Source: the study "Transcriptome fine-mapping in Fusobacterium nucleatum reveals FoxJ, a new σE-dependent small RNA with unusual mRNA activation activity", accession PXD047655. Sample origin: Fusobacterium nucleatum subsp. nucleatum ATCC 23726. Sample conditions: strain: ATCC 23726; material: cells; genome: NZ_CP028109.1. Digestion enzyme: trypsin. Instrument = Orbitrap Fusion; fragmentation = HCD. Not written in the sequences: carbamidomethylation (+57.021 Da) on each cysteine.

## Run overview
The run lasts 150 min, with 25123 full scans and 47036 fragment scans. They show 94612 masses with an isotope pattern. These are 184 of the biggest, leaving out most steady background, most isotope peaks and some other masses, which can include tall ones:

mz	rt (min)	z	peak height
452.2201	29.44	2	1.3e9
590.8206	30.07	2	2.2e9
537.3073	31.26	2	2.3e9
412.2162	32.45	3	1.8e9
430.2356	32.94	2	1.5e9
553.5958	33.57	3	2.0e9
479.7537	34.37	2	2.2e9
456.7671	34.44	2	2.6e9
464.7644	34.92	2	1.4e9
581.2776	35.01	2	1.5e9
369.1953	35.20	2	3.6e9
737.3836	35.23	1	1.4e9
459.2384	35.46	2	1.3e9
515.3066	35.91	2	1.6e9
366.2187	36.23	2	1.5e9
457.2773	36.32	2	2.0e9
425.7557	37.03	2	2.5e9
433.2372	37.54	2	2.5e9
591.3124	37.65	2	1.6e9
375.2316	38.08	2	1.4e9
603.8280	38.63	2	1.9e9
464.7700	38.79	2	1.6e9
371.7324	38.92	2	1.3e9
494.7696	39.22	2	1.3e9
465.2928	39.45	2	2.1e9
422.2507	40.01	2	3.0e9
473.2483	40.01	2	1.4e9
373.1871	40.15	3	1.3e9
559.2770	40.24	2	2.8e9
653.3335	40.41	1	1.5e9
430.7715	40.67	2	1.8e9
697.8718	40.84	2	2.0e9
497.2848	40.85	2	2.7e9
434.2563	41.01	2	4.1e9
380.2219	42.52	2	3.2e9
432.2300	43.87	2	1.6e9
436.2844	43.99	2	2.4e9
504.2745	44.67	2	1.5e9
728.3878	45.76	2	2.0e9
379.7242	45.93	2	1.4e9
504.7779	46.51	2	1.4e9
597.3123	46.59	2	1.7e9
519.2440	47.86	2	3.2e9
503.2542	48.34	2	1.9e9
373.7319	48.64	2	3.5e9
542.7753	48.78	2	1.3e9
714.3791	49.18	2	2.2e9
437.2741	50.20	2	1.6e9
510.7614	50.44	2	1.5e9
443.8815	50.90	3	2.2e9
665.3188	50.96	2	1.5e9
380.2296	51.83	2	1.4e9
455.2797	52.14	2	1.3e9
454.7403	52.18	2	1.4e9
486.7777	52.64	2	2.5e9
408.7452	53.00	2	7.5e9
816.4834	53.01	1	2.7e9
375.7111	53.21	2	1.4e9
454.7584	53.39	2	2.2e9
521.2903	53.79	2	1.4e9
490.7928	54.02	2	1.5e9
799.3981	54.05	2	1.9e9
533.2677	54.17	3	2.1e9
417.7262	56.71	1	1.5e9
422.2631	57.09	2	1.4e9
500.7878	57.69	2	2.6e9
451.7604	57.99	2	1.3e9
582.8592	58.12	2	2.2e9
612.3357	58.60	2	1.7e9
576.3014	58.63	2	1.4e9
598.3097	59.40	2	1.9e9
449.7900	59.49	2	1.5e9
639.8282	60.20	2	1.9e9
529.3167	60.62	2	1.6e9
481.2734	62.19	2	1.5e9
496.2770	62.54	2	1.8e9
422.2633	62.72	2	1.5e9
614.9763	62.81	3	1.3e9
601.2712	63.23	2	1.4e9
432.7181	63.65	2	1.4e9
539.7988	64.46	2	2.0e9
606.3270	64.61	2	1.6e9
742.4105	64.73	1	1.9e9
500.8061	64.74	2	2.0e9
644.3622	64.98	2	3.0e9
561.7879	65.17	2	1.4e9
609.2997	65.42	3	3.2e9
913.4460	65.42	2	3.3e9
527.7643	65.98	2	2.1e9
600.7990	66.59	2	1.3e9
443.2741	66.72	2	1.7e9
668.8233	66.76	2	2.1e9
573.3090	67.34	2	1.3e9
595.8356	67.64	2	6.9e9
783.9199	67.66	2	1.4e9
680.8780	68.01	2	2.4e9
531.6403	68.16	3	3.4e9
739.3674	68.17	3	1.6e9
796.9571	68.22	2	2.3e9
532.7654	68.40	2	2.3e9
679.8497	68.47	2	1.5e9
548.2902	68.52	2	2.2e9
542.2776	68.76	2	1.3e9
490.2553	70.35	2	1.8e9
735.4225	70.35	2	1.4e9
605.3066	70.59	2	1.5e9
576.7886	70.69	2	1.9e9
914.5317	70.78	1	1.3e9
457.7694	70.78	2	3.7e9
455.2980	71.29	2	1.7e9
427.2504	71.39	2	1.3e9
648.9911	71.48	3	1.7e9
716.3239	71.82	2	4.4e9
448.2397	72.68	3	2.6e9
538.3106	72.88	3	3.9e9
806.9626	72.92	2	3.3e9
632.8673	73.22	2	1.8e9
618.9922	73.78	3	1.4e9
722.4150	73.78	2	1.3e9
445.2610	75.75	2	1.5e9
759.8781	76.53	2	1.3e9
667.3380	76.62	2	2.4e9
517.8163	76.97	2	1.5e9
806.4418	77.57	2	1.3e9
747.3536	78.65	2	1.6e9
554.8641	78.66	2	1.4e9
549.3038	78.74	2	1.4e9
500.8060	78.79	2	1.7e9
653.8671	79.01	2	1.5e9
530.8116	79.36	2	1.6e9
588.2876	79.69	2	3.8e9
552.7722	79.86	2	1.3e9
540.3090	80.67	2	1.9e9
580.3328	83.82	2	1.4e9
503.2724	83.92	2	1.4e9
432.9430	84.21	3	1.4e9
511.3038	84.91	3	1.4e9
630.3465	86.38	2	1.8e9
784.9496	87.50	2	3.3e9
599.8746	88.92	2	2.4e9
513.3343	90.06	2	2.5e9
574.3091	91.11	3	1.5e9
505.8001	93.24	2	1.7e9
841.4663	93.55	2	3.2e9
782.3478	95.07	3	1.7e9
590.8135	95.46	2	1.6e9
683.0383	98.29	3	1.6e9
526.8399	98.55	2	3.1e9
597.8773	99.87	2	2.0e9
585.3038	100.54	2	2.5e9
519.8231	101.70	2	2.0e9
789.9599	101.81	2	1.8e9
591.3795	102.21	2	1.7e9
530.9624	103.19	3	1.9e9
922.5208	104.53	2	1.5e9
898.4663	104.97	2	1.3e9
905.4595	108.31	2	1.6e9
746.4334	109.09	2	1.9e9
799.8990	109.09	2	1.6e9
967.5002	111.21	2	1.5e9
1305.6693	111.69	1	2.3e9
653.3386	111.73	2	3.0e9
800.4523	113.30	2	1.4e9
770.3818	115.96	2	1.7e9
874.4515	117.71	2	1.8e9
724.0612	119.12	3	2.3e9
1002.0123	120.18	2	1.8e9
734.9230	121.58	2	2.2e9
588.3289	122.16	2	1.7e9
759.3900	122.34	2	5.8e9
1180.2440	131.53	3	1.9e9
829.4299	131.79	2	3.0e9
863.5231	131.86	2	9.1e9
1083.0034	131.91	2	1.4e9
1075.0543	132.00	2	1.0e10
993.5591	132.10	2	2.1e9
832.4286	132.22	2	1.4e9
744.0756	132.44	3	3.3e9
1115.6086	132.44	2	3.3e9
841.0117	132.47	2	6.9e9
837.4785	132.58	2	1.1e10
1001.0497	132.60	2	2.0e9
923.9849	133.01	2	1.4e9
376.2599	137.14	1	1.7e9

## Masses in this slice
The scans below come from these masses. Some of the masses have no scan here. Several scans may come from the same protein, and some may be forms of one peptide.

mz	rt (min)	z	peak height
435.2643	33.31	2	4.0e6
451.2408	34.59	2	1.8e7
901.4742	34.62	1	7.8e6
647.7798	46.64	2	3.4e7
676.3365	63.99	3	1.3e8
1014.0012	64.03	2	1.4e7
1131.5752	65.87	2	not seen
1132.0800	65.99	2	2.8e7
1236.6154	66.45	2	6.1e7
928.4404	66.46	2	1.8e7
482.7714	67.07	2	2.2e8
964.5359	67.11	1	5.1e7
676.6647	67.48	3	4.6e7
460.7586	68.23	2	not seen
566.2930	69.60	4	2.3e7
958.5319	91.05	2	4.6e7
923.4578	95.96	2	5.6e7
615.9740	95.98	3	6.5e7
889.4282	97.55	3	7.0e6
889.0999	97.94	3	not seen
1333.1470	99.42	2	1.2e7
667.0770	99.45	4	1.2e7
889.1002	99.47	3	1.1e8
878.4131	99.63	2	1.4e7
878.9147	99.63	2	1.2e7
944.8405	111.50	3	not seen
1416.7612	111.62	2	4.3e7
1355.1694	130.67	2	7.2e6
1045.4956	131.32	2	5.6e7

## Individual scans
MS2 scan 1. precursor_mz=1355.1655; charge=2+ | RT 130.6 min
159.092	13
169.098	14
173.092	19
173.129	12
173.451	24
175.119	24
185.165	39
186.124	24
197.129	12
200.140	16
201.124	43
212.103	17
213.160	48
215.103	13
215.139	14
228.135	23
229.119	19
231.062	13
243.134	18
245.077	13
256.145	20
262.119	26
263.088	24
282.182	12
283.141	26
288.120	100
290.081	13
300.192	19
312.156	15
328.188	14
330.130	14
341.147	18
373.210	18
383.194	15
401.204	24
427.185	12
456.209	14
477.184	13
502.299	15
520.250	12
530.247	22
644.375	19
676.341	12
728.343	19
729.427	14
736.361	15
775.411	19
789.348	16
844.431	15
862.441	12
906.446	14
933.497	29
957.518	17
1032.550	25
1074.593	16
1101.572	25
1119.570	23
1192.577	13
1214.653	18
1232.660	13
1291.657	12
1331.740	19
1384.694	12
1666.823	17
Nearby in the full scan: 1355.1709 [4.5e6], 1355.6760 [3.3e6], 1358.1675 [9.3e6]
Annotation:
b2	173.092
y2-H2O	245.077
y2	263.088
b3	288.120
a4	373.210
b4-H2O	383.194
b4	401.204
y4	477.184
b5	530.247
b7	789.348
Match: TADIECVGTVGVHGPIDVSIVIVDDE
ID confidence: very likely, 90%
Other contenders: none

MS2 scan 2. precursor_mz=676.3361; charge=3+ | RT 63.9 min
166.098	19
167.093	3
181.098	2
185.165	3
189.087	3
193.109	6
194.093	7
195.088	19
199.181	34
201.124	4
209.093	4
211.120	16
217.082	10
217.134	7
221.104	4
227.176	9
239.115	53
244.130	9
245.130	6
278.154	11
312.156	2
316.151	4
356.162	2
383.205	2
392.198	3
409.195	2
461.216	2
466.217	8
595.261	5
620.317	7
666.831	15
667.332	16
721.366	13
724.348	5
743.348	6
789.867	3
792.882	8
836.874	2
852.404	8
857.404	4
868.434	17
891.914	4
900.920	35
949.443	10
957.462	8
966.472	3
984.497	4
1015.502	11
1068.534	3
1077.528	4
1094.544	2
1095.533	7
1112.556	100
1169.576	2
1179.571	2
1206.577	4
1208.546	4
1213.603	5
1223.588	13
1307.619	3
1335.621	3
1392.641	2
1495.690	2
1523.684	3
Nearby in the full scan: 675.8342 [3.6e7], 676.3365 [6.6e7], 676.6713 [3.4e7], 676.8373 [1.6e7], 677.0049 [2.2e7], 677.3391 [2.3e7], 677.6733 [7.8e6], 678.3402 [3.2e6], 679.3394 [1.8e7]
Annotation:
a2	199.181
b2	227.176
y2	278.154
int. SEV	316.151
y3	409.195
y4	466.217
y5	595.261
y12 2+	743.348
y13 2+	792.882
y7	852.404
y14 2+	857.404
y15-H2O 2+	891.914
y15 2+	900.920
y16 2+	957.462
Match: LLSEVTFRNDKEEGMMK
ID confidence: near certain, 99%
Other contenders: none

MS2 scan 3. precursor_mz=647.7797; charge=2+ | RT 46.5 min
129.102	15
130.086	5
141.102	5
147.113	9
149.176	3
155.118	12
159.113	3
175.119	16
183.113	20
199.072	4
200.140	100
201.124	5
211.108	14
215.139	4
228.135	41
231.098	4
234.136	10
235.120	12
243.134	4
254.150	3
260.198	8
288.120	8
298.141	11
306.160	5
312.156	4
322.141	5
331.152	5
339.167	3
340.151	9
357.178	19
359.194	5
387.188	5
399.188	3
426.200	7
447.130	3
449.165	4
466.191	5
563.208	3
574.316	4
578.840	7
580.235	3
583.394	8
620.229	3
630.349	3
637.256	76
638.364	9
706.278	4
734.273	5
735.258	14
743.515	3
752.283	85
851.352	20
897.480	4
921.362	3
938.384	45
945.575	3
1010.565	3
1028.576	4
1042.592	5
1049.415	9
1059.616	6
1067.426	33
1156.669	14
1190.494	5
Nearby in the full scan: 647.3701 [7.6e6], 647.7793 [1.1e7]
Annotation:
y1	175.119
a2	200.140
b2-NH3	211.108
int. LE-CO	215.139
b2	228.135
int. LE	243.134
y2	306.160
b3-H2O	339.167
b3-NH3	340.151
b3	357.178
b4-H2O	426.200
int. N(deam)GNC	447.130
y3-NH3	449.165
y3	466.191
y4-NH3	563.208
y4	580.235
y5-NH3	620.229
y5	637.256
y6-NH3	735.258
y6	752.283
y7	851.352
y8-NH3	921.362
y8	938.384
y9-H2O	1049.415
y9	1067.426
Match: NLESVN(deam)GNCMR
ID confidence: near certain, 99%
Other contenders: none

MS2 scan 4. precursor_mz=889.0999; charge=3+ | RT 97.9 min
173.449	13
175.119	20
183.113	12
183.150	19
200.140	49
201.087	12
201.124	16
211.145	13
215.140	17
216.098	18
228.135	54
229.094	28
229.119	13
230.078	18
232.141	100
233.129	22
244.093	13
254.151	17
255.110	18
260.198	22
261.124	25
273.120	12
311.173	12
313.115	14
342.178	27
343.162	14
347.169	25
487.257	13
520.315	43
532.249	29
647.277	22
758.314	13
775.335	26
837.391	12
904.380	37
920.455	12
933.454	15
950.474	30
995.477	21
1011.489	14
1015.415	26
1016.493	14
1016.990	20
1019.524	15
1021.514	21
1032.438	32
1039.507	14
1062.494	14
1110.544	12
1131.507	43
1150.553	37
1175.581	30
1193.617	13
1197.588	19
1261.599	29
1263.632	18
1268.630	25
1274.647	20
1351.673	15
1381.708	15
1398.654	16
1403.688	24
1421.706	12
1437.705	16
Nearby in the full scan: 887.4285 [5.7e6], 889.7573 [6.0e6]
Annotation:
y1	175.119
int. LS-H2O	183.113
a3	200.140
int. EA	201.087
int. LS	201.124
int. TI	215.140
int. QD-CO	216.098
b3	228.135
int. DN	230.078
y2	232.141
int. QD	244.093
y3	347.169
y5	532.249
y6	647.277
y7-NH3	758.314
y7	775.335
b9	837.391
y8	904.380
b10-NH3	933.454
b10	950.474
y9-NH3	1015.415
b11	1021.514
y9	1032.438
y10	1131.507
b12	1150.553
b13	1263.632
b15-H2O	1403.688
b15	1421.706
Match: GGLSEAQHGIAELGTIVQEQDNADGR
ID confidence: near certain, 99%
Other contenders: none

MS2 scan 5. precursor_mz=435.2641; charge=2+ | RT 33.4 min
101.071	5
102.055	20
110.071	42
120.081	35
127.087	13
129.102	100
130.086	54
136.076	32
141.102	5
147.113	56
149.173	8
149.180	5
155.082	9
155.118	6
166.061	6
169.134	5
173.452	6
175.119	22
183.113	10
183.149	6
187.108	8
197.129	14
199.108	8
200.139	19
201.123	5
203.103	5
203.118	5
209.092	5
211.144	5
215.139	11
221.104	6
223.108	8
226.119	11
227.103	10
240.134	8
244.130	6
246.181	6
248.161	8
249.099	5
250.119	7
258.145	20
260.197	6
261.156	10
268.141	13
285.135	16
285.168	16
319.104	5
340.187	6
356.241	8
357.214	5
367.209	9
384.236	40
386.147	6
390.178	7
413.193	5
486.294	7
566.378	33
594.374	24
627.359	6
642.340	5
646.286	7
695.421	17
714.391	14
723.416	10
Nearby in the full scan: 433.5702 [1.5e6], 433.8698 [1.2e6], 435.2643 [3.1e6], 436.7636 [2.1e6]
Annotation:
a1	101.071
immonium E	102.055
y1-H2O	129.102
y1-NH3	130.086
y1	147.113
y2-H2O	258.145
b2-NH3	268.141
b2	285.168
int. PLE	340.187
a3	356.241
b3-NH3	367.209
b3	384.236
y4	486.294
a5	566.378
b5	594.374
a6	695.421
b6	723.416
Match: QRVPLEK
ID confidence: toss-up, 45%
Other contenders: QRVPIEK [toss-up, 45%]

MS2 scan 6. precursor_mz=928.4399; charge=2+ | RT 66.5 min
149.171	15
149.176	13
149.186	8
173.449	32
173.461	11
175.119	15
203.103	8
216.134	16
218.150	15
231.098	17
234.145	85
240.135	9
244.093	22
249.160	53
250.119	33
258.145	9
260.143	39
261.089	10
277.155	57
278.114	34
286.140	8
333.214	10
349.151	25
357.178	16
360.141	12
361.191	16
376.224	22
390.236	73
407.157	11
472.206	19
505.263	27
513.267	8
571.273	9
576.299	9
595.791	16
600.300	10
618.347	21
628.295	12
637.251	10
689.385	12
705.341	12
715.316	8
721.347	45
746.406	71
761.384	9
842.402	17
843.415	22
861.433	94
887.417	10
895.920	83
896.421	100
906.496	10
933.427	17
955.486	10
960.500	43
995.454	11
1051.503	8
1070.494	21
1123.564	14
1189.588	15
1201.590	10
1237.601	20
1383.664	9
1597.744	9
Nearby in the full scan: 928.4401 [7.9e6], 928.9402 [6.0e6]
Annotation:
y2-H2O	216.134
y2	234.145
int. N(deam)GA	244.093
b2	260.143
int. LDG	286.140
y3	333.214
int. N(deam)GAL	357.178
int. TEE	360.141
b3	361.191
y4	390.236
int. ENY	407.157
y5	505.263
y6	618.347
y7	689.385
y8	746.406
y9-H2O	843.415
y9	861.433
y10	960.500
b8	995.454
y11	1123.564
y12	1237.601
Match: MKTEENYVN(deam)GALDGVSK
ID confidence: near certain, 99%
Other contenders: none

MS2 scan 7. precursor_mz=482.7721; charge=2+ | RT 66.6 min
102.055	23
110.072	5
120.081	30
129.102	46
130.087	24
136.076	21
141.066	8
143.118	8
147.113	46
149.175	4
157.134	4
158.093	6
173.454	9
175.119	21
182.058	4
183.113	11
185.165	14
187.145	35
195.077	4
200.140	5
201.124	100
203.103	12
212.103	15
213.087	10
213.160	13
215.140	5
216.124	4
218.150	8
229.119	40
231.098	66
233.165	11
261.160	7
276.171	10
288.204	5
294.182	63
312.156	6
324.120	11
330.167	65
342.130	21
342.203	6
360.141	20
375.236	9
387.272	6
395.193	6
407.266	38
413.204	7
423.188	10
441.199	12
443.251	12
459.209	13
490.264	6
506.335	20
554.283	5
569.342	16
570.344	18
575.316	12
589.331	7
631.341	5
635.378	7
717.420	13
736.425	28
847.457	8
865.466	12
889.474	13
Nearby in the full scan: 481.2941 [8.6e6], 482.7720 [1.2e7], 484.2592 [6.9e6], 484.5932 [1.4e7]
Annotation:
immonium E	102.055
immonium F	120.081
y1-H2O	129.102
y1-NH3	130.087
y1	147.113
int. VL-CO	185.165
a2	201.124
int. ET-CO	203.103
int. ET-H2O	213.087
int. VL	213.160
b2	229.119
int. ET	231.098
int. LF-CO	233.165
int. LF	261.160
y2-H2O	276.171
y2	294.182
b3-H2O	312.156
b3	330.167
int. ETE-H2O	342.130
int. EVL	342.203
int. ETE	360.141
y3	407.266
b4-H2O	441.199
int. TEVL	443.251
b4	459.209
y4	506.335
y5	635.378
y6	736.425
y7-H2O	847.457
y7	865.466
Match: VETEVLFK
ID confidence: near certain, 99%
Other contenders: none

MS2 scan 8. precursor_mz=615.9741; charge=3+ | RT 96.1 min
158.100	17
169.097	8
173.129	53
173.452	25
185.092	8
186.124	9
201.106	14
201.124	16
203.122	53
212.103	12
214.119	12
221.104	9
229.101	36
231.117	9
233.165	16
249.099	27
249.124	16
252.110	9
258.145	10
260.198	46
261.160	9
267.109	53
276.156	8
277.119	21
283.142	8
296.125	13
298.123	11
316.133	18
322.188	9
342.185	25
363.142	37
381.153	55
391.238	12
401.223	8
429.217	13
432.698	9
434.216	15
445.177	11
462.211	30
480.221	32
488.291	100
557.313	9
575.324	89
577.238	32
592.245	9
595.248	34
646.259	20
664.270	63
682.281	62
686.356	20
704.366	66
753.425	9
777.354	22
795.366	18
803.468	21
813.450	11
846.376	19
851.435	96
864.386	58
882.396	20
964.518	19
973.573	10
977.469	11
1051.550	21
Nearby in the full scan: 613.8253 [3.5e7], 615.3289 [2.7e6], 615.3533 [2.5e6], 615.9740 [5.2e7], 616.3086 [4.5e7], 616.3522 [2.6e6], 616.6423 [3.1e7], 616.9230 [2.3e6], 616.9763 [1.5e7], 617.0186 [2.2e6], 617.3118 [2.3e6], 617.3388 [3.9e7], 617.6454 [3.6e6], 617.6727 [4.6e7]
Annotation:
int. SI-CO	173.129
int. SP	185.092
int. NV-CO	186.124
int. PM-CO	201.106
int. SI	201.124
int. NV	214.119
int. PM	229.101
int. LF-CO	233.165
b2-H2O	249.099
int. FE-CO	249.124
int. HN	252.110
y2	260.198
int. LF	261.160
b2	267.109
int. FE	277.119
int. SPM-H2O	298.123
int. SPM	316.133
int. PML	342.185
b3-H2O	363.142
b3	381.153
y3	391.238
int. SPML	429.217
b8-H2O 2+	432.698
int. ESPM	445.177
b4-H2O	462.211
b4	480.221
y4	488.291
y5-H2O	557.313
y5	575.324
b5-H2O	577.238
b5	595.248
b6-H2O	664.270
b6	682.281
y6-H2O	686.356
y6	704.366
b7-H2O	777.354
b7	795.366
y7	851.435
b8-H2O	864.386
b8	882.396
y8	964.518
b9-H2O	977.469
y9	1051.550
Match: EHNVDSISLFESPMLK
ID confidence: near certain, 99%
Other contenders: none

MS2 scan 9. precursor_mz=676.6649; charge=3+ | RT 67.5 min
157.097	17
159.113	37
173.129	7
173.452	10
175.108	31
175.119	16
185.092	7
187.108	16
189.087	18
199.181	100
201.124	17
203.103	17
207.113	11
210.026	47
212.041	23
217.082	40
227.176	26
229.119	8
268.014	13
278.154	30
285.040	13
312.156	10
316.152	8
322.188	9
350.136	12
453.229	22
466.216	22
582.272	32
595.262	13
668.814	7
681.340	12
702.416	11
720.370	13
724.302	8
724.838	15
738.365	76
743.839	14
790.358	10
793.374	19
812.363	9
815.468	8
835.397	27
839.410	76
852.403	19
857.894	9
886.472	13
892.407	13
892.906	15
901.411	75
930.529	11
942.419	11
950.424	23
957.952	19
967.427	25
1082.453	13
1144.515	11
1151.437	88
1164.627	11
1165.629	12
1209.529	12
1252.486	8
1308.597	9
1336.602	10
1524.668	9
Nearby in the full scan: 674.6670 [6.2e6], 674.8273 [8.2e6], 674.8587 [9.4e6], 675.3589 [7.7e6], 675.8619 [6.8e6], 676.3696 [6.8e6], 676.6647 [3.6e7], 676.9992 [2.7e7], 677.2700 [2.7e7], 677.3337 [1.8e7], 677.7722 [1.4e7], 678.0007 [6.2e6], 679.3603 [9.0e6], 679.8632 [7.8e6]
Relative to scan 2, the neutral mass is about 0.99 Da heavier. The peaks in common include scan 2's b2, y2, y4, y5 and y7. Moved by the same mass, divided by the ion's charge: scan 2's y12 2+ to 743.839, y13 2+ to 793.374, y14 2+ to 857.894, y15 2+ to 901.411, y16 2+ to 957.952.
Annotation:
a2	199.181
b2	227.176
y2	278.154
int. SEV	316.152
y4	466.216
y5	595.262
y6	724.302
y12 2+	743.839
y13 2+	793.374
y7	852.403
y14 2+	857.894
y15-H2O 2+	892.407
y15-NH3 2+	892.906
y15 2+	901.411
y16 2+	957.952
y8	967.427
y9	1082.453
Match: LLSEVTFRN(deam)DKEEGMMK
ID confidence: near certain, 98%
Other contenders: none

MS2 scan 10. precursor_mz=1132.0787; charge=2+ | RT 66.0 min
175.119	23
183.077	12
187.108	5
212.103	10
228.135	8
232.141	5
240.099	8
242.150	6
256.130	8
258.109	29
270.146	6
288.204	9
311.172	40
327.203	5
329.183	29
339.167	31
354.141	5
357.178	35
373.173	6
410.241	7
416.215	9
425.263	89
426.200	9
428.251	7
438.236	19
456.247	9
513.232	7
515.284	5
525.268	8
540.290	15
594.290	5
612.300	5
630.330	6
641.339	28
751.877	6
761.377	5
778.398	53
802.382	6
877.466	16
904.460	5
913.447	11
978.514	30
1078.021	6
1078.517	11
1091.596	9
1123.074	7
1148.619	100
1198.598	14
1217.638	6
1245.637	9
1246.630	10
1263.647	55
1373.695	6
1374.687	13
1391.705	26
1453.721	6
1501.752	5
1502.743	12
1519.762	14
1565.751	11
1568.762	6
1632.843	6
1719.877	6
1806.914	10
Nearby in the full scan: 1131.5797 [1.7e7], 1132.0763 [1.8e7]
Annotation:
y1	175.119
b2-H2O	183.077
int. VS	187.108
int. AGV	228.135
b3-H2O	240.099
int. LQ	242.150
b3	258.109
y2	288.204
int. AGVV	327.203
a4	329.183
b4-H2O	339.167
int. HTD	354.141
b4	357.178
int. SSLQ	416.215
y3	425.263
a5	428.251
b5-H2O	438.236
b5	456.247
b6-H2O	525.268
y4	540.290
b7-H2O	612.300
y5	641.339
y13-NH3 2+	751.877
y6-NH3	761.377
y6	778.398
y7	877.466
y8	978.514
y9	1091.596
precursor-NH3 2+	1123.074
y10	1148.619
y11-H2O	1245.637
y11-NH3	1246.630
y11	1263.647
y12-H2O	1373.695
y12-NH3	1374.687
y12	1391.705
y13-H2O	1501.752
y13-NH3	1502.743
y13	1519.762
y14	1632.843
y15	1719.877
y16	1806.914
Match: EAGVVSSLQQN(deam)GITVHTDHIR isolated at M+1
ID confidence: very likely, 90%
Other contenders: none

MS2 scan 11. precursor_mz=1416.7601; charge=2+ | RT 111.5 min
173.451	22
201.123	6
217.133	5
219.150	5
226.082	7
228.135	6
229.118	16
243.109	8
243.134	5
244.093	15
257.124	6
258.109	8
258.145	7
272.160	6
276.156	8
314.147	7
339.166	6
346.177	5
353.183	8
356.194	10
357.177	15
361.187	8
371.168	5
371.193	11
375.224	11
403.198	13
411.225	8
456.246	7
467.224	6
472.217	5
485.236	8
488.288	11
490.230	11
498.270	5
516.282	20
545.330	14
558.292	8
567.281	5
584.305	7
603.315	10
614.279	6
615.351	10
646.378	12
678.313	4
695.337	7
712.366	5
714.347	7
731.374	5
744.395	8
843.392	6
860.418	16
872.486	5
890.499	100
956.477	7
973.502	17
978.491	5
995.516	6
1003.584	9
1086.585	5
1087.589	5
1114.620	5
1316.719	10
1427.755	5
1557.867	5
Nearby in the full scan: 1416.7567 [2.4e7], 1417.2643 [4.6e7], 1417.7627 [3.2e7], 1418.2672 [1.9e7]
Annotation:
a2	201.123
b2	229.118
y2-H2O	258.145
int. TGI	272.160
y2	276.156
int. QGQ	314.147
int. ELN-H2O	339.166
int. PFT	346.177
int. LNQ	356.194
int. ELN	357.177
int. NQQ	371.168
y3	375.224
int. PFTG	403.198
b4	456.246
int. NQQT	472.217
int. ELNQ	485.236
int. PFTGI	516.282
y5	545.330
b5-NH3	567.281
b5	584.305
int. PFTGIV	615.351
y6	646.378
b6-NH3	695.337
b6	712.366
y8-H2O	872.486
y8	890.499
b9-H2O	995.516
y9	1003.584
y10-NH3	1114.620
y12	1316.719
y13-NH3	1427.755
y14	1557.867
Match: VELNQQTSLVYLQGQQIPFTGIVEK
ID confidence: near certain, 99%
Other contenders: none

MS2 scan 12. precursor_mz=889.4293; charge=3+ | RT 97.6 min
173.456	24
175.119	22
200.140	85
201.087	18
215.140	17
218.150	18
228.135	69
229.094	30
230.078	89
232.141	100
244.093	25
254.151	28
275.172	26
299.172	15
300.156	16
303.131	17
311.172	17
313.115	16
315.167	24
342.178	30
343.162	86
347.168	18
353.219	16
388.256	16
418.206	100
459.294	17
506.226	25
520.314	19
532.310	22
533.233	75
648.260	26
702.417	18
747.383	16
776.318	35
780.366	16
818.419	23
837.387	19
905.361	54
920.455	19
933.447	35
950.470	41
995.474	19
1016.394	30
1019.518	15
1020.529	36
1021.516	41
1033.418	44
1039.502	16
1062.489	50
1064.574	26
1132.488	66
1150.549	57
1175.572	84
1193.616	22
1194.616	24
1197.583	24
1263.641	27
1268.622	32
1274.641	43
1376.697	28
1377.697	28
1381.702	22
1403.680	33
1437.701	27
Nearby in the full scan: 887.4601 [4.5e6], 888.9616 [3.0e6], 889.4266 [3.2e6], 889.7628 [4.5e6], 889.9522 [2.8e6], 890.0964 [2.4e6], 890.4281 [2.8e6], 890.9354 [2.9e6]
Annotation:
y1	175.119
a3	200.140
int. EA	201.087
int. TI	215.140
b3	228.135
y2	232.141
int. QD	244.093
int. ELG	300.156
b4	315.167
y3	347.168
y4	418.206
y5	533.233
y6	648.260
y7	776.318
b8	780.366
b9	837.387
y8	905.361
b10-NH3	933.447
b10	950.470
y9-NH3	1016.394
b11	1021.516
y9	1033.418
y10	1132.488
b12	1150.549
b13	1263.641
Match: GGLSEAQHGIAELGTIVQEQDDADGR
ID confidence: near certain, 99%
Other contenders: none

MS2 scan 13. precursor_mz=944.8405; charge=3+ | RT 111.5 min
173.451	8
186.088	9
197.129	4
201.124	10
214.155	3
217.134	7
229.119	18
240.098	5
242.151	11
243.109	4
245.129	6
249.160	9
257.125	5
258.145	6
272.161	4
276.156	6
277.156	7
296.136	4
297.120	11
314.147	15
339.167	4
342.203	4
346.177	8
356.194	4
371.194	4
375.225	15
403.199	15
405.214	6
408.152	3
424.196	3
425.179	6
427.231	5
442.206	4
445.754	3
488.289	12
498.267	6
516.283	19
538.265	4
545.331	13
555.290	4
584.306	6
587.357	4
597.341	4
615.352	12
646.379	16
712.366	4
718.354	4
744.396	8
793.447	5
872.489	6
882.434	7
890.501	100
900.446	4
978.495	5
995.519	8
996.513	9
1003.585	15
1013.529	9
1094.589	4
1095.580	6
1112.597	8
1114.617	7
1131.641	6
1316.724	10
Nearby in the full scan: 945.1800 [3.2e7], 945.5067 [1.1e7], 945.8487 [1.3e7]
Same neutral mass as scan 11, at another charge and at about the same time. Shared peaks include that scan's b6, y2, y3, y5, y6, y8, y9 and y12.
Annotation:
int. QG	186.088
a2	201.124
int. LQ-CO	214.155
int. PF-CO	217.134
b2	229.119
int. LQ	242.151
int. NQ	243.109
int. PF	245.129
int. YL-CO	249.160
int. QQ	257.125
y2-H2O	258.145
int. TGI	272.161
y2	276.156
int. YL	277.156
int. QGQ	314.147
b3	342.203
int. PFT	346.177
int. LNQ	356.194
y3	375.225
int. PFTG	403.199
int. YLQ	405.214
int. LQGQ	427.231
int. QGQQ	442.206
y8 2+	445.754
int. PFTGI	516.283
y5	545.331
b5	584.306
int. PFTGIV	615.352
y6	646.379
b6	712.366
y7	793.447
y8-H2O	872.489
b8-H2O	882.434
y8	890.501
b8	900.446
b9-H2O	995.519
y9	1003.585
b9	1013.529
b10-H2O	1094.589
b10-NH3	1095.580
b10	1112.597
y10-NH3	1114.617
y10	1131.641
y12	1316.724
Match: VELNQQTSLVYLQGQQIPFTGIVEK
ID confidence: near certain, 99%
Other contenders: none

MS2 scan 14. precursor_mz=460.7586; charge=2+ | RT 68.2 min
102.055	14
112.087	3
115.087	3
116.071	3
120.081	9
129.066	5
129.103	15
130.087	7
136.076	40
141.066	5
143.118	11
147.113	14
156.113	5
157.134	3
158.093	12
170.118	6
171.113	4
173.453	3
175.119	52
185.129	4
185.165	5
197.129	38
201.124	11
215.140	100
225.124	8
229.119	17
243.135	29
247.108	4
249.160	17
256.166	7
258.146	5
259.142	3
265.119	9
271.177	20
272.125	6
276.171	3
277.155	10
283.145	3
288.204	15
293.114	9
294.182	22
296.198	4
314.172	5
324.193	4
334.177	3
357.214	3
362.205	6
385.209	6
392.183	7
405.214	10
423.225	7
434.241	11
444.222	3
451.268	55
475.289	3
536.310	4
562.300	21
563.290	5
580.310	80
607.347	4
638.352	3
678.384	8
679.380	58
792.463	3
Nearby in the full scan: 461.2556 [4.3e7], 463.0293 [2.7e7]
Annotation:
immonium E	102.055
immonium F	120.081
y1-H2O	129.103
y1-NH3	130.087
y1	147.113
a2	215.140
b2-H2O	225.124
b2	243.135
int. AAL	256.166
int. EAA	272.125
y2-H2O	276.171
y2-NH3	277.155
y2	294.182
b3	314.172
a4	357.214
b4	385.209
y3-H2O	405.214
y3	423.225
y4	536.310
y5	607.347
y6	678.384
Match: LEAALEFK
ID confidence: near certain, 99%
Other contenders: none

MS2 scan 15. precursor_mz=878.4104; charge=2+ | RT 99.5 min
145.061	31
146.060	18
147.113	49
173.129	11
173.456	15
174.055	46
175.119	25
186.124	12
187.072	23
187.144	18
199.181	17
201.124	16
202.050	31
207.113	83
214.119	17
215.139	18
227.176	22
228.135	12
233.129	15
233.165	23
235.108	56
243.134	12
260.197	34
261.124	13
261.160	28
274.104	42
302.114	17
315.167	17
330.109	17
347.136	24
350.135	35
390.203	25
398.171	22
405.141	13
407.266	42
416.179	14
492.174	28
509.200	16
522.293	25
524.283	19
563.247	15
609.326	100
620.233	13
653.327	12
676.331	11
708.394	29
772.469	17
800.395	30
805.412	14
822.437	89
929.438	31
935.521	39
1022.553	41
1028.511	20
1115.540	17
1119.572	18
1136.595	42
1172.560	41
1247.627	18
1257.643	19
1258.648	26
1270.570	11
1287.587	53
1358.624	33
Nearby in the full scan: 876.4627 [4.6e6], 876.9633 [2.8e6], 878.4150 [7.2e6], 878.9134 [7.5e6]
Annotation:
y1	175.119
a2	207.113
b2	235.108
int. YAN(deam)	350.135
b3	398.171
y4	524.283
y5	653.327
y6	800.395
y7	929.438
y8	1028.511
y9	1115.540
y10	1172.560
y11-NH3	1270.570
y11	1287.587
y12	1358.624
Match: SFYAN(deam)GSVEFETTFR
ID confidence: very likely, 90%
Other contenders: none

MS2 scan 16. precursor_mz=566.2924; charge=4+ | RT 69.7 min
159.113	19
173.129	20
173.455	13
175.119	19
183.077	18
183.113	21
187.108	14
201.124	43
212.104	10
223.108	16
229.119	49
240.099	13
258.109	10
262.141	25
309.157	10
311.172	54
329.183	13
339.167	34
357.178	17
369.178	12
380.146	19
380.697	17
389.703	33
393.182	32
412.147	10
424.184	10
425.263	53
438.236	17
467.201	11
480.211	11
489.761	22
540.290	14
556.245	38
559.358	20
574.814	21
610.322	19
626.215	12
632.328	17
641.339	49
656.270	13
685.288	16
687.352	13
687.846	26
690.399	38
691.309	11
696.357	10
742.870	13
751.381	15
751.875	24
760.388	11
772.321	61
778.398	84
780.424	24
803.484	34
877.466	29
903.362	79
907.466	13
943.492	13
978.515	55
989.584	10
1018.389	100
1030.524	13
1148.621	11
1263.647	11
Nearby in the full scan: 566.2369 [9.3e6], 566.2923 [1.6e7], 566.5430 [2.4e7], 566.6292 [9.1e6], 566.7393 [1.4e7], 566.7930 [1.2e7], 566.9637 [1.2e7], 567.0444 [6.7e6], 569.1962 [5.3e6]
Annotation:
int. VS-CO	159.113
int. SL-CO	173.129
y1	175.119
b2-H2O	183.077
int. SL-H2O	183.113
int. VS	187.108
int. SL	201.124
b3-H2O	240.099
b3	258.109
a4	329.183
b4-H2O	339.167
b4	357.178
y6-H2O 2+	380.697
y6 2+	389.703
y3	425.263
b5-H2O	438.236
y8 2+	489.761
y4	540.290
y10 2+	574.814
y11 2+	632.328
y5	641.339
y12-H2O 2+	687.352
y12-NH3 2+	687.846
y12 2+	696.357
y13-H2O 2+	751.381
y13-NH3 2+	751.875
y13 2+	760.388
y6	778.398
y7	877.466
y8	978.515
y10	1148.621
y11	1263.647
Match: EAGVVSSLQQN(deam)GITVHTDHIR
ID confidence: near certain, 99%
Other contenders: none

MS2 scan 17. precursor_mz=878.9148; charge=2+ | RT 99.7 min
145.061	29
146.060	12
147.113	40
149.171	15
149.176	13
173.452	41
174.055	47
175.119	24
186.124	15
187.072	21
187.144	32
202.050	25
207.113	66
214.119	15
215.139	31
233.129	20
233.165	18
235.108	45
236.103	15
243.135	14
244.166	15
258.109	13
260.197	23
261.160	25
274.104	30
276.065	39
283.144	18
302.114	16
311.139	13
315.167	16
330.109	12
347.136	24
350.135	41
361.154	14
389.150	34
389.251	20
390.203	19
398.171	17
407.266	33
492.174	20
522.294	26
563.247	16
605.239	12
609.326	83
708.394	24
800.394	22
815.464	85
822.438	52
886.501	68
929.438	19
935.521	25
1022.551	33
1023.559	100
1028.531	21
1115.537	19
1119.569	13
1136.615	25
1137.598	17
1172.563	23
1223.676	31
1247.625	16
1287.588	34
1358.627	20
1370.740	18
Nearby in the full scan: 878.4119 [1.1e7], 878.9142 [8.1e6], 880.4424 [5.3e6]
Annotation:
y1	175.119
a2	207.113
b2	235.108
b3	398.171
y6	800.394
y7	929.438
y9	1115.537
y10	1172.563
y11	1287.588
y12	1358.627
Match: SFYAN(deam)GSVEFETTFR isolated at M+1
ID confidence: likely, 80%
Other contenders: none

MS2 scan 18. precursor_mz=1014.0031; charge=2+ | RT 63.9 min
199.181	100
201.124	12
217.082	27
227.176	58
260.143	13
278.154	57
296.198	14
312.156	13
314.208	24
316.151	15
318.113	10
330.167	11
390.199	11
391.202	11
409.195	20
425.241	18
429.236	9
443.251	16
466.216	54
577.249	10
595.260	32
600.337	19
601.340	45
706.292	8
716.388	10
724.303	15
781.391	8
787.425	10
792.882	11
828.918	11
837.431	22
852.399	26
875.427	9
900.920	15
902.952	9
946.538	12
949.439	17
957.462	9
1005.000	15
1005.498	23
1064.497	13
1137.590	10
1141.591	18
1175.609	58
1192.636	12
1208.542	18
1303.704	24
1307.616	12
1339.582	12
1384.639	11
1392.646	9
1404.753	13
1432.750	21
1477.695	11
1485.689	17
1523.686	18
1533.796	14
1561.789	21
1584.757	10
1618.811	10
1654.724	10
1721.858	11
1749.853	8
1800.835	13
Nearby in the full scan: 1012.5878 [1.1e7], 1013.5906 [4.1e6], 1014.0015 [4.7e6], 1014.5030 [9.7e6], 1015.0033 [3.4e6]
The same neutral mass as scan 2, at another charge and at about the same time. Shared peaks include that scan's y2, y3, y4, y5, y7, y13 2+, y15 2+ and y16 2+.
Annotation:
a2	199.181
int. LS	201.124
int. SE	217.082
b2	227.176
y2-H2O	260.143
y2	278.154
b3-H2O	296.198
int. LSE-H2O	312.156
b3	314.208
int. SEV	316.151
int. EGM	318.113
int. LSE	330.167
y3	409.195
b4-H2O	425.241
int. LSEV	429.236
b4	443.251
y4	466.216
y5-H2O	577.249
y5	595.260
y6-H2O	706.292
y6	724.303
b13 2+	781.391
y13 2+	792.882
y7	852.399
b15 2+	875.427
y15 2+	900.920
b8	946.538
y16 2+	957.462
precursor-H2O 2+	1005.000
precursor-NH3 2+	1005.498
b10	1175.609
b11	1303.704
y11	1384.639
a12	1404.753
b12	1432.750
y12	1485.689
a13	1533.796
b13	1561.789
y13	1584.757
b14	1618.811
a15	1721.858
b15	1749.853
y15	1800.835
Match: LLSEVTFRNDKEEGMMK
ID confidence: near certain, 99%
Other contenders: none

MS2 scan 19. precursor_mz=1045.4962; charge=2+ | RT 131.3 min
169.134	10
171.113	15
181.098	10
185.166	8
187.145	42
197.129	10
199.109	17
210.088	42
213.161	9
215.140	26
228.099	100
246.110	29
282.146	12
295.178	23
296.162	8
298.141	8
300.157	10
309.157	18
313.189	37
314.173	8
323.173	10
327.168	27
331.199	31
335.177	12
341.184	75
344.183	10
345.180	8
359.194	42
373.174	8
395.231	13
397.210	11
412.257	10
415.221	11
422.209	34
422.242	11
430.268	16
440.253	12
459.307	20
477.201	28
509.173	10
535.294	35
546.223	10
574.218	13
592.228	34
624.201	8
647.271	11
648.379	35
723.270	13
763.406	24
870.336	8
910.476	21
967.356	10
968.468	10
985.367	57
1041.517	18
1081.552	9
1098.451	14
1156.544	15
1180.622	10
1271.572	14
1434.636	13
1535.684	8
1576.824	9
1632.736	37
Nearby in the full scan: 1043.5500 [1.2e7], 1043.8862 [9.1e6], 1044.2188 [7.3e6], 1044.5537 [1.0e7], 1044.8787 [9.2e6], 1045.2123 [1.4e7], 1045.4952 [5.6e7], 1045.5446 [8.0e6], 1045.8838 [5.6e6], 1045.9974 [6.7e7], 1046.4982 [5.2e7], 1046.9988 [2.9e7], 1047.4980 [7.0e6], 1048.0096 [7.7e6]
Annotation:
int. VP-CO	169.134
int. PT-CO	171.113
int. PT-H2O	181.098
int. IV-CO	185.166
int. TI-CO	187.145
int. VP	197.129
int. PT	199.109
int. IV	213.161
int. TI	215.140
b3-H2O	228.099
b3	246.110
a4	331.199
y3	335.177
b4-H2O	341.184
b4	359.194
y4	422.209
b5-H2O	440.253
int. PTYD	477.201
int. DDMF	509.173
y5	535.294
int. PTYDD	592.228
y6	648.379
int. PTYDDM	723.270
y7	763.406
y8	910.476
y9	1041.517
y10	1156.544
y11	1271.572
y12	1434.636
y13	1535.684
y14	1632.736
Match: GSTIVPTYDDMFDILSGMK
ID confidence: near certain, 99%
Other contenders: none

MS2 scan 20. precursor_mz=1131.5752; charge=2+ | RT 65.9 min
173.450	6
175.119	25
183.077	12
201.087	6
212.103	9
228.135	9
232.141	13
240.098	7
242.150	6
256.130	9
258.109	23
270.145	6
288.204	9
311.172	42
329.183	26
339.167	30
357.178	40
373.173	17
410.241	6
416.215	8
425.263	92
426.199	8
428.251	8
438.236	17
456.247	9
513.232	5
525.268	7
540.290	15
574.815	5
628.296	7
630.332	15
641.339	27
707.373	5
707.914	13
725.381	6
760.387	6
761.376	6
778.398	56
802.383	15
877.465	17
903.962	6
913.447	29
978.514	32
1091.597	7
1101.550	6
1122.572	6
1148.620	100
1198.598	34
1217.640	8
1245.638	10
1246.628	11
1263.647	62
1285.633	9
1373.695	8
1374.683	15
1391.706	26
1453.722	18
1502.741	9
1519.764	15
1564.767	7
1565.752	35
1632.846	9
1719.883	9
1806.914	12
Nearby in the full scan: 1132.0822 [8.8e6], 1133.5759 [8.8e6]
The same neutral mass as scan 16, at another charge, but 4 min earlier. Shared peaks include scan 16's y5, y6, y7, y8, y10, y10 2+, y11 and y13 2+.
Annotation:
y1	175.119
b2-H2O	183.077
b2	201.087
int. AGV	228.135
b3-H2O	240.098
int. LQ	242.150
b3	258.109
y2	288.204
a4	329.183
b4-H2O	339.167
b4	357.178
int. SSLQ	416.215
y3	425.263
a5	428.251
b5-H2O	438.236
b5	456.247
b6-H2O	525.268
y4	540.290
y10 2+	574.815
y5	641.339
b8-H2O	725.381
y13 2+	760.387
y6-NH3	761.376
y6	778.398
y7	877.465
y16 2+	903.962
y8	978.514
y9	1091.597
precursor-H2O 2+	1122.572
y10	1148.620
y11-H2O	1245.638
y11-NH3	1246.628
y11	1263.647
y12-H2O	1373.695
y12-NH3	1374.683
y12	1391.706
y13-NH3	1502.741
y13	1519.764
y14	1632.846
y15	1719.883
y16	1806.914
Match: EAGVVSSLQQN(deam)GITVHTDHIR
ID confidence: near certain, 99%
Other contenders: none

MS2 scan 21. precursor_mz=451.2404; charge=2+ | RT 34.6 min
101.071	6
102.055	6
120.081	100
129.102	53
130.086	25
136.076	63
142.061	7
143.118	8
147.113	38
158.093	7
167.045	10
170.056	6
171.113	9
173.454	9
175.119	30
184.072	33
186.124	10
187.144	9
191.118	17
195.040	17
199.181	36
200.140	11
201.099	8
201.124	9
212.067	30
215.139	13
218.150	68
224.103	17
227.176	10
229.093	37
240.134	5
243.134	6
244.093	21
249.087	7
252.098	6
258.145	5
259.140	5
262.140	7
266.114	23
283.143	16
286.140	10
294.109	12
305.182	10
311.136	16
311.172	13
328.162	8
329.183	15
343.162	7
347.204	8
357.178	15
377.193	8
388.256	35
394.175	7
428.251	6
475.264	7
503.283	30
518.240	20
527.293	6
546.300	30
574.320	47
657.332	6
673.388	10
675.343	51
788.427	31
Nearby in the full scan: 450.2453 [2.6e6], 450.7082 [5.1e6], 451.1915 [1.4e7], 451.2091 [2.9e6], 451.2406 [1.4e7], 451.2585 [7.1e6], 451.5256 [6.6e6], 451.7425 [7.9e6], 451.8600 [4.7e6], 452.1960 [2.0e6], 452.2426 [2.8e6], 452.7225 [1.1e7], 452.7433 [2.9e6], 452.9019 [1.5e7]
Annotation:
y1-H2O	129.102
y1-NH3	130.086
y1	147.113
y2-H2O	200.140
a2	201.099
y2-NH3	201.124
b2-NH3	212.067
y2	218.150
b2	229.093
int. AN(deam)G	244.093
int. VAN(deam)	286.140
b3-NH3	311.136
b3	328.162
int. VAN(deam)G	343.162
int. AN(deam)GI	357.178
y4	388.256
y5	503.283
y6	574.320
y7	673.388
Match: NNVAN(deam)GIAK
ID confidence: near certain, 99%
Other contenders: none

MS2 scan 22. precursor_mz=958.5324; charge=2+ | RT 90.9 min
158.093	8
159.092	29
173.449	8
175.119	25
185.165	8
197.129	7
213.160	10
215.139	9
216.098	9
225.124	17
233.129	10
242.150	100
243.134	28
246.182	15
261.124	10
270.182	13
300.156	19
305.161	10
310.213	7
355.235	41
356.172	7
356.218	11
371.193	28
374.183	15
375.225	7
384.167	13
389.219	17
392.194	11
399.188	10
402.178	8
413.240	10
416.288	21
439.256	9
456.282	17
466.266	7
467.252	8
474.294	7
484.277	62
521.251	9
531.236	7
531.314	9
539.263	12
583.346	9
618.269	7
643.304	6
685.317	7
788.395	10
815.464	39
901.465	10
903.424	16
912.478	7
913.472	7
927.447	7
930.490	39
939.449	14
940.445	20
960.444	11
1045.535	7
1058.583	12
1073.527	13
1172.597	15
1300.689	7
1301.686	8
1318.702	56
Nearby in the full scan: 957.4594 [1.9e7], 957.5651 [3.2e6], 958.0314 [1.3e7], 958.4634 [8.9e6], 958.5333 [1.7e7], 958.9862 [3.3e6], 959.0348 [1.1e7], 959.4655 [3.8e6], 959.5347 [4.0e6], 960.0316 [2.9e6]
Annotation:
int. LV-CO	185.165
int. LV	213.160
int. LE-CO	215.139
b2-NH3	225.124
int. PY-CO	233.129
b2	242.150
int. LE	243.134
y2	246.182
int. PY	261.124
int. GLV	270.182
b3	355.235
int. LEI	356.218
int. QLE	371.193
int. PYK	389.219
y4	416.288
a4	456.282
b4-H2O	466.266
b4-NH3	467.252
b4	484.277
y5	531.314
y8	815.464
y9-H2O	912.478
y9-NH3	913.472
y9	930.490
y10	1058.583
y12-H2O	1300.689
y12-NH3	1301.686
y12	1318.702
Match: LQLEIPYKN(deam)GQVDGLVK isolated at M+1
ID confidence: very likely, 85%
Other contenders: none

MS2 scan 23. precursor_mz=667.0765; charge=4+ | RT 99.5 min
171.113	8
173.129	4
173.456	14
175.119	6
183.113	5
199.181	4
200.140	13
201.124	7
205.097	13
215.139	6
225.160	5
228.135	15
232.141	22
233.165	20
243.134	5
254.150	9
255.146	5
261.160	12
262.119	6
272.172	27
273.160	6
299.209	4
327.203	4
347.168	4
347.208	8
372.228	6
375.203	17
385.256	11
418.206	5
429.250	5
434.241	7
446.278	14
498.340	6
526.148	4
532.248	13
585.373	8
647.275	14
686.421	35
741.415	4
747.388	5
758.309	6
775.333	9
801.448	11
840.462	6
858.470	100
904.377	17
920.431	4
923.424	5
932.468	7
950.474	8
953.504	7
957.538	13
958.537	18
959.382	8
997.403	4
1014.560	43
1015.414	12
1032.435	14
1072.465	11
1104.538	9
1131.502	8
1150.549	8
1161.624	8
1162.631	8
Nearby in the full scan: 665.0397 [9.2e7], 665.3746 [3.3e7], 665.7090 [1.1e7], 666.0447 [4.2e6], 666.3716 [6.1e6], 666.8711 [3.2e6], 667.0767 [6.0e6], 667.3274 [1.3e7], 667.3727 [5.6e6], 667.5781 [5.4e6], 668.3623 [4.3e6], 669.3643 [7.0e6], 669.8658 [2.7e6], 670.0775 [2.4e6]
The same neutral mass as scan 4, at another charge, but 2 min later. The peaks in common include scan 4's y2, y3, y5, y6, y7, y8, y9 and y10.
Annotation:
y1	175.119
a3	200.140
b3	228.135
y2	232.141
y3	347.168
y4	418.206
y5	532.248
y6	647.275
y7-NH3	758.309
y7	775.333
y8	904.377
b10-H2O	932.468
b10	950.474
y9-NH3	1015.414
y9	1032.435
y10	1131.502
b12	1150.549
Match: GGLSEAQHGIAELGTIVQEQDNADGR
ID confidence: near certain, 99%
Other contenders: none

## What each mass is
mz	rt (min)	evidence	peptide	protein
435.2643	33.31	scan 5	QRVPLEK (I or L uncertain)	MORN repeat protein (D5RE83)
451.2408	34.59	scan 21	NNVAN(deam)GIAK	MORN repeat protein (D5RE83)
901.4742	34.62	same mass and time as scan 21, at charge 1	NNVAN(deam)GIAK	MORN repeat protein (D5RE83)
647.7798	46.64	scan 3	NLESVN(deam)GNCMR	Iron-sulfur cluster-binding protein (Q8RIN2)
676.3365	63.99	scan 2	LLSEVTFRNDKEEGMMK	MORN repeat protein (D5RE83)
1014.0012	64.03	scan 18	LLSEVTFRNDKEEGMMK	MORN repeat protein (D5RE83)
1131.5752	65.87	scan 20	EAGVVSSLQQN(deam)GITVHTDHIR	Iron-sulfur cluster-binding protein (Q8RIN2)
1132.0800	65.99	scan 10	EAGVVSSLQQN(deam)GITVHTDHIR isolated at M+1	Iron-sulfur cluster-binding protein (Q8RIN2)
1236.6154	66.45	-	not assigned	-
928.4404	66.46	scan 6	MKTEENYVN(deam)GALDGVSK	MORN repeat protein (D5RE83)
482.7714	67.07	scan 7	VETEVLFK	MORN repeat protein (D5RE83)
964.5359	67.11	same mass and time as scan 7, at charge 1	VETEVLFK	MORN repeat protein (D5RE83)
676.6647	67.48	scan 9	LLSEVTFRN(deam)DKEEGMMK	MORN repeat protein (D5RE83)
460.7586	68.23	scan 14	LEAALEFK	MORN repeat protein (D5RE83)
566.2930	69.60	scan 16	EAGVVSSLQQN(deam)GITVHTDHIR	Iron-sulfur cluster-binding protein (Q8RIN2)
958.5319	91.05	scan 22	LQLEIPYKN(deam)GQVDGLVK isolated at M+1	MORN repeat protein (D5RE83)
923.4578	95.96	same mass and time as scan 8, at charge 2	EHNVDSISLFESPMLK	Iron-sulfur cluster-binding protein (Q8RIN2)
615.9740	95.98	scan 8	EHNVDSISLFESPMLK	Iron-sulfur cluster-binding protein (Q8RIN2)
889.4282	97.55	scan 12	GGLSEAQHGIAELGTIVQEQDDADGR	Iron-sulfur cluster-binding protein (Q8RIN2)
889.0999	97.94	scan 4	GGLSEAQHGIAELGTIVQEQDNADGR	a variant or close relative of Iron-sulfur cluster-binding protein (Q8RIN2)
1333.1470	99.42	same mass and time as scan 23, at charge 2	GGLSEAQHGIAELGTIVQEQDNADGR	a variant or close relative of Iron-sulfur cluster-binding protein (Q8RIN2)
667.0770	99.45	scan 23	GGLSEAQHGIAELGTIVQEQDNADGR	a variant or close relative of Iron-sulfur cluster-binding protein (Q8RIN2)
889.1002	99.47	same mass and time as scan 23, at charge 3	GGLSEAQHGIAELGTIVQEQDNADGR	a variant or close relative of Iron-sulfur cluster-binding protein (Q8RIN2)
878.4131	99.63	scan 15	SFYAN(deam)GSVEFETTFR	MORN repeat protein (D5RE83)
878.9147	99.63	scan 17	SFYAN(deam)GSVEFETTFR isolated at M+1 (uncertain)	MORN repeat protein (D5RE83), if the peptide is right
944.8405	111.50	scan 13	VELNQQTSLVYLQGQQIPFTGIVEK	MORN repeat protein (D5RE83)
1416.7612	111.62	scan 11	VELNQQTSLVYLQGQQIPFTGIVEK	MORN repeat protein (D5RE83)
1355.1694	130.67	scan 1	TADIECVGTVGVHGPIDVSIVIVDDE	Iron-sulfur cluster-binding protein (Q8RIN2)
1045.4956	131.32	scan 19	GSTIVPTYDDMFDILSGMK	Iron-sulfur cluster-binding protein (Q8RIN2)

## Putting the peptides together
- Scans 1, 3, 4, 8, 10, 12, 16, 19, 20 and 23: 7 peptides of Iron-sulfur cluster-binding protein (FN1539, Q8RIN2) or of its close relatives.
- Scans 2, 5, 6, 7, 9, 11, 13, 14, 15, 18, 21 and 22: 9 peptides of MORN repeat protein (HMPREF0397_1518, D5RE83). These scans cover residues 22-53, 60-67, 84-115, 132-148, 180-196 and 204-220 of its 243 residues. Scan 17 may belong here too.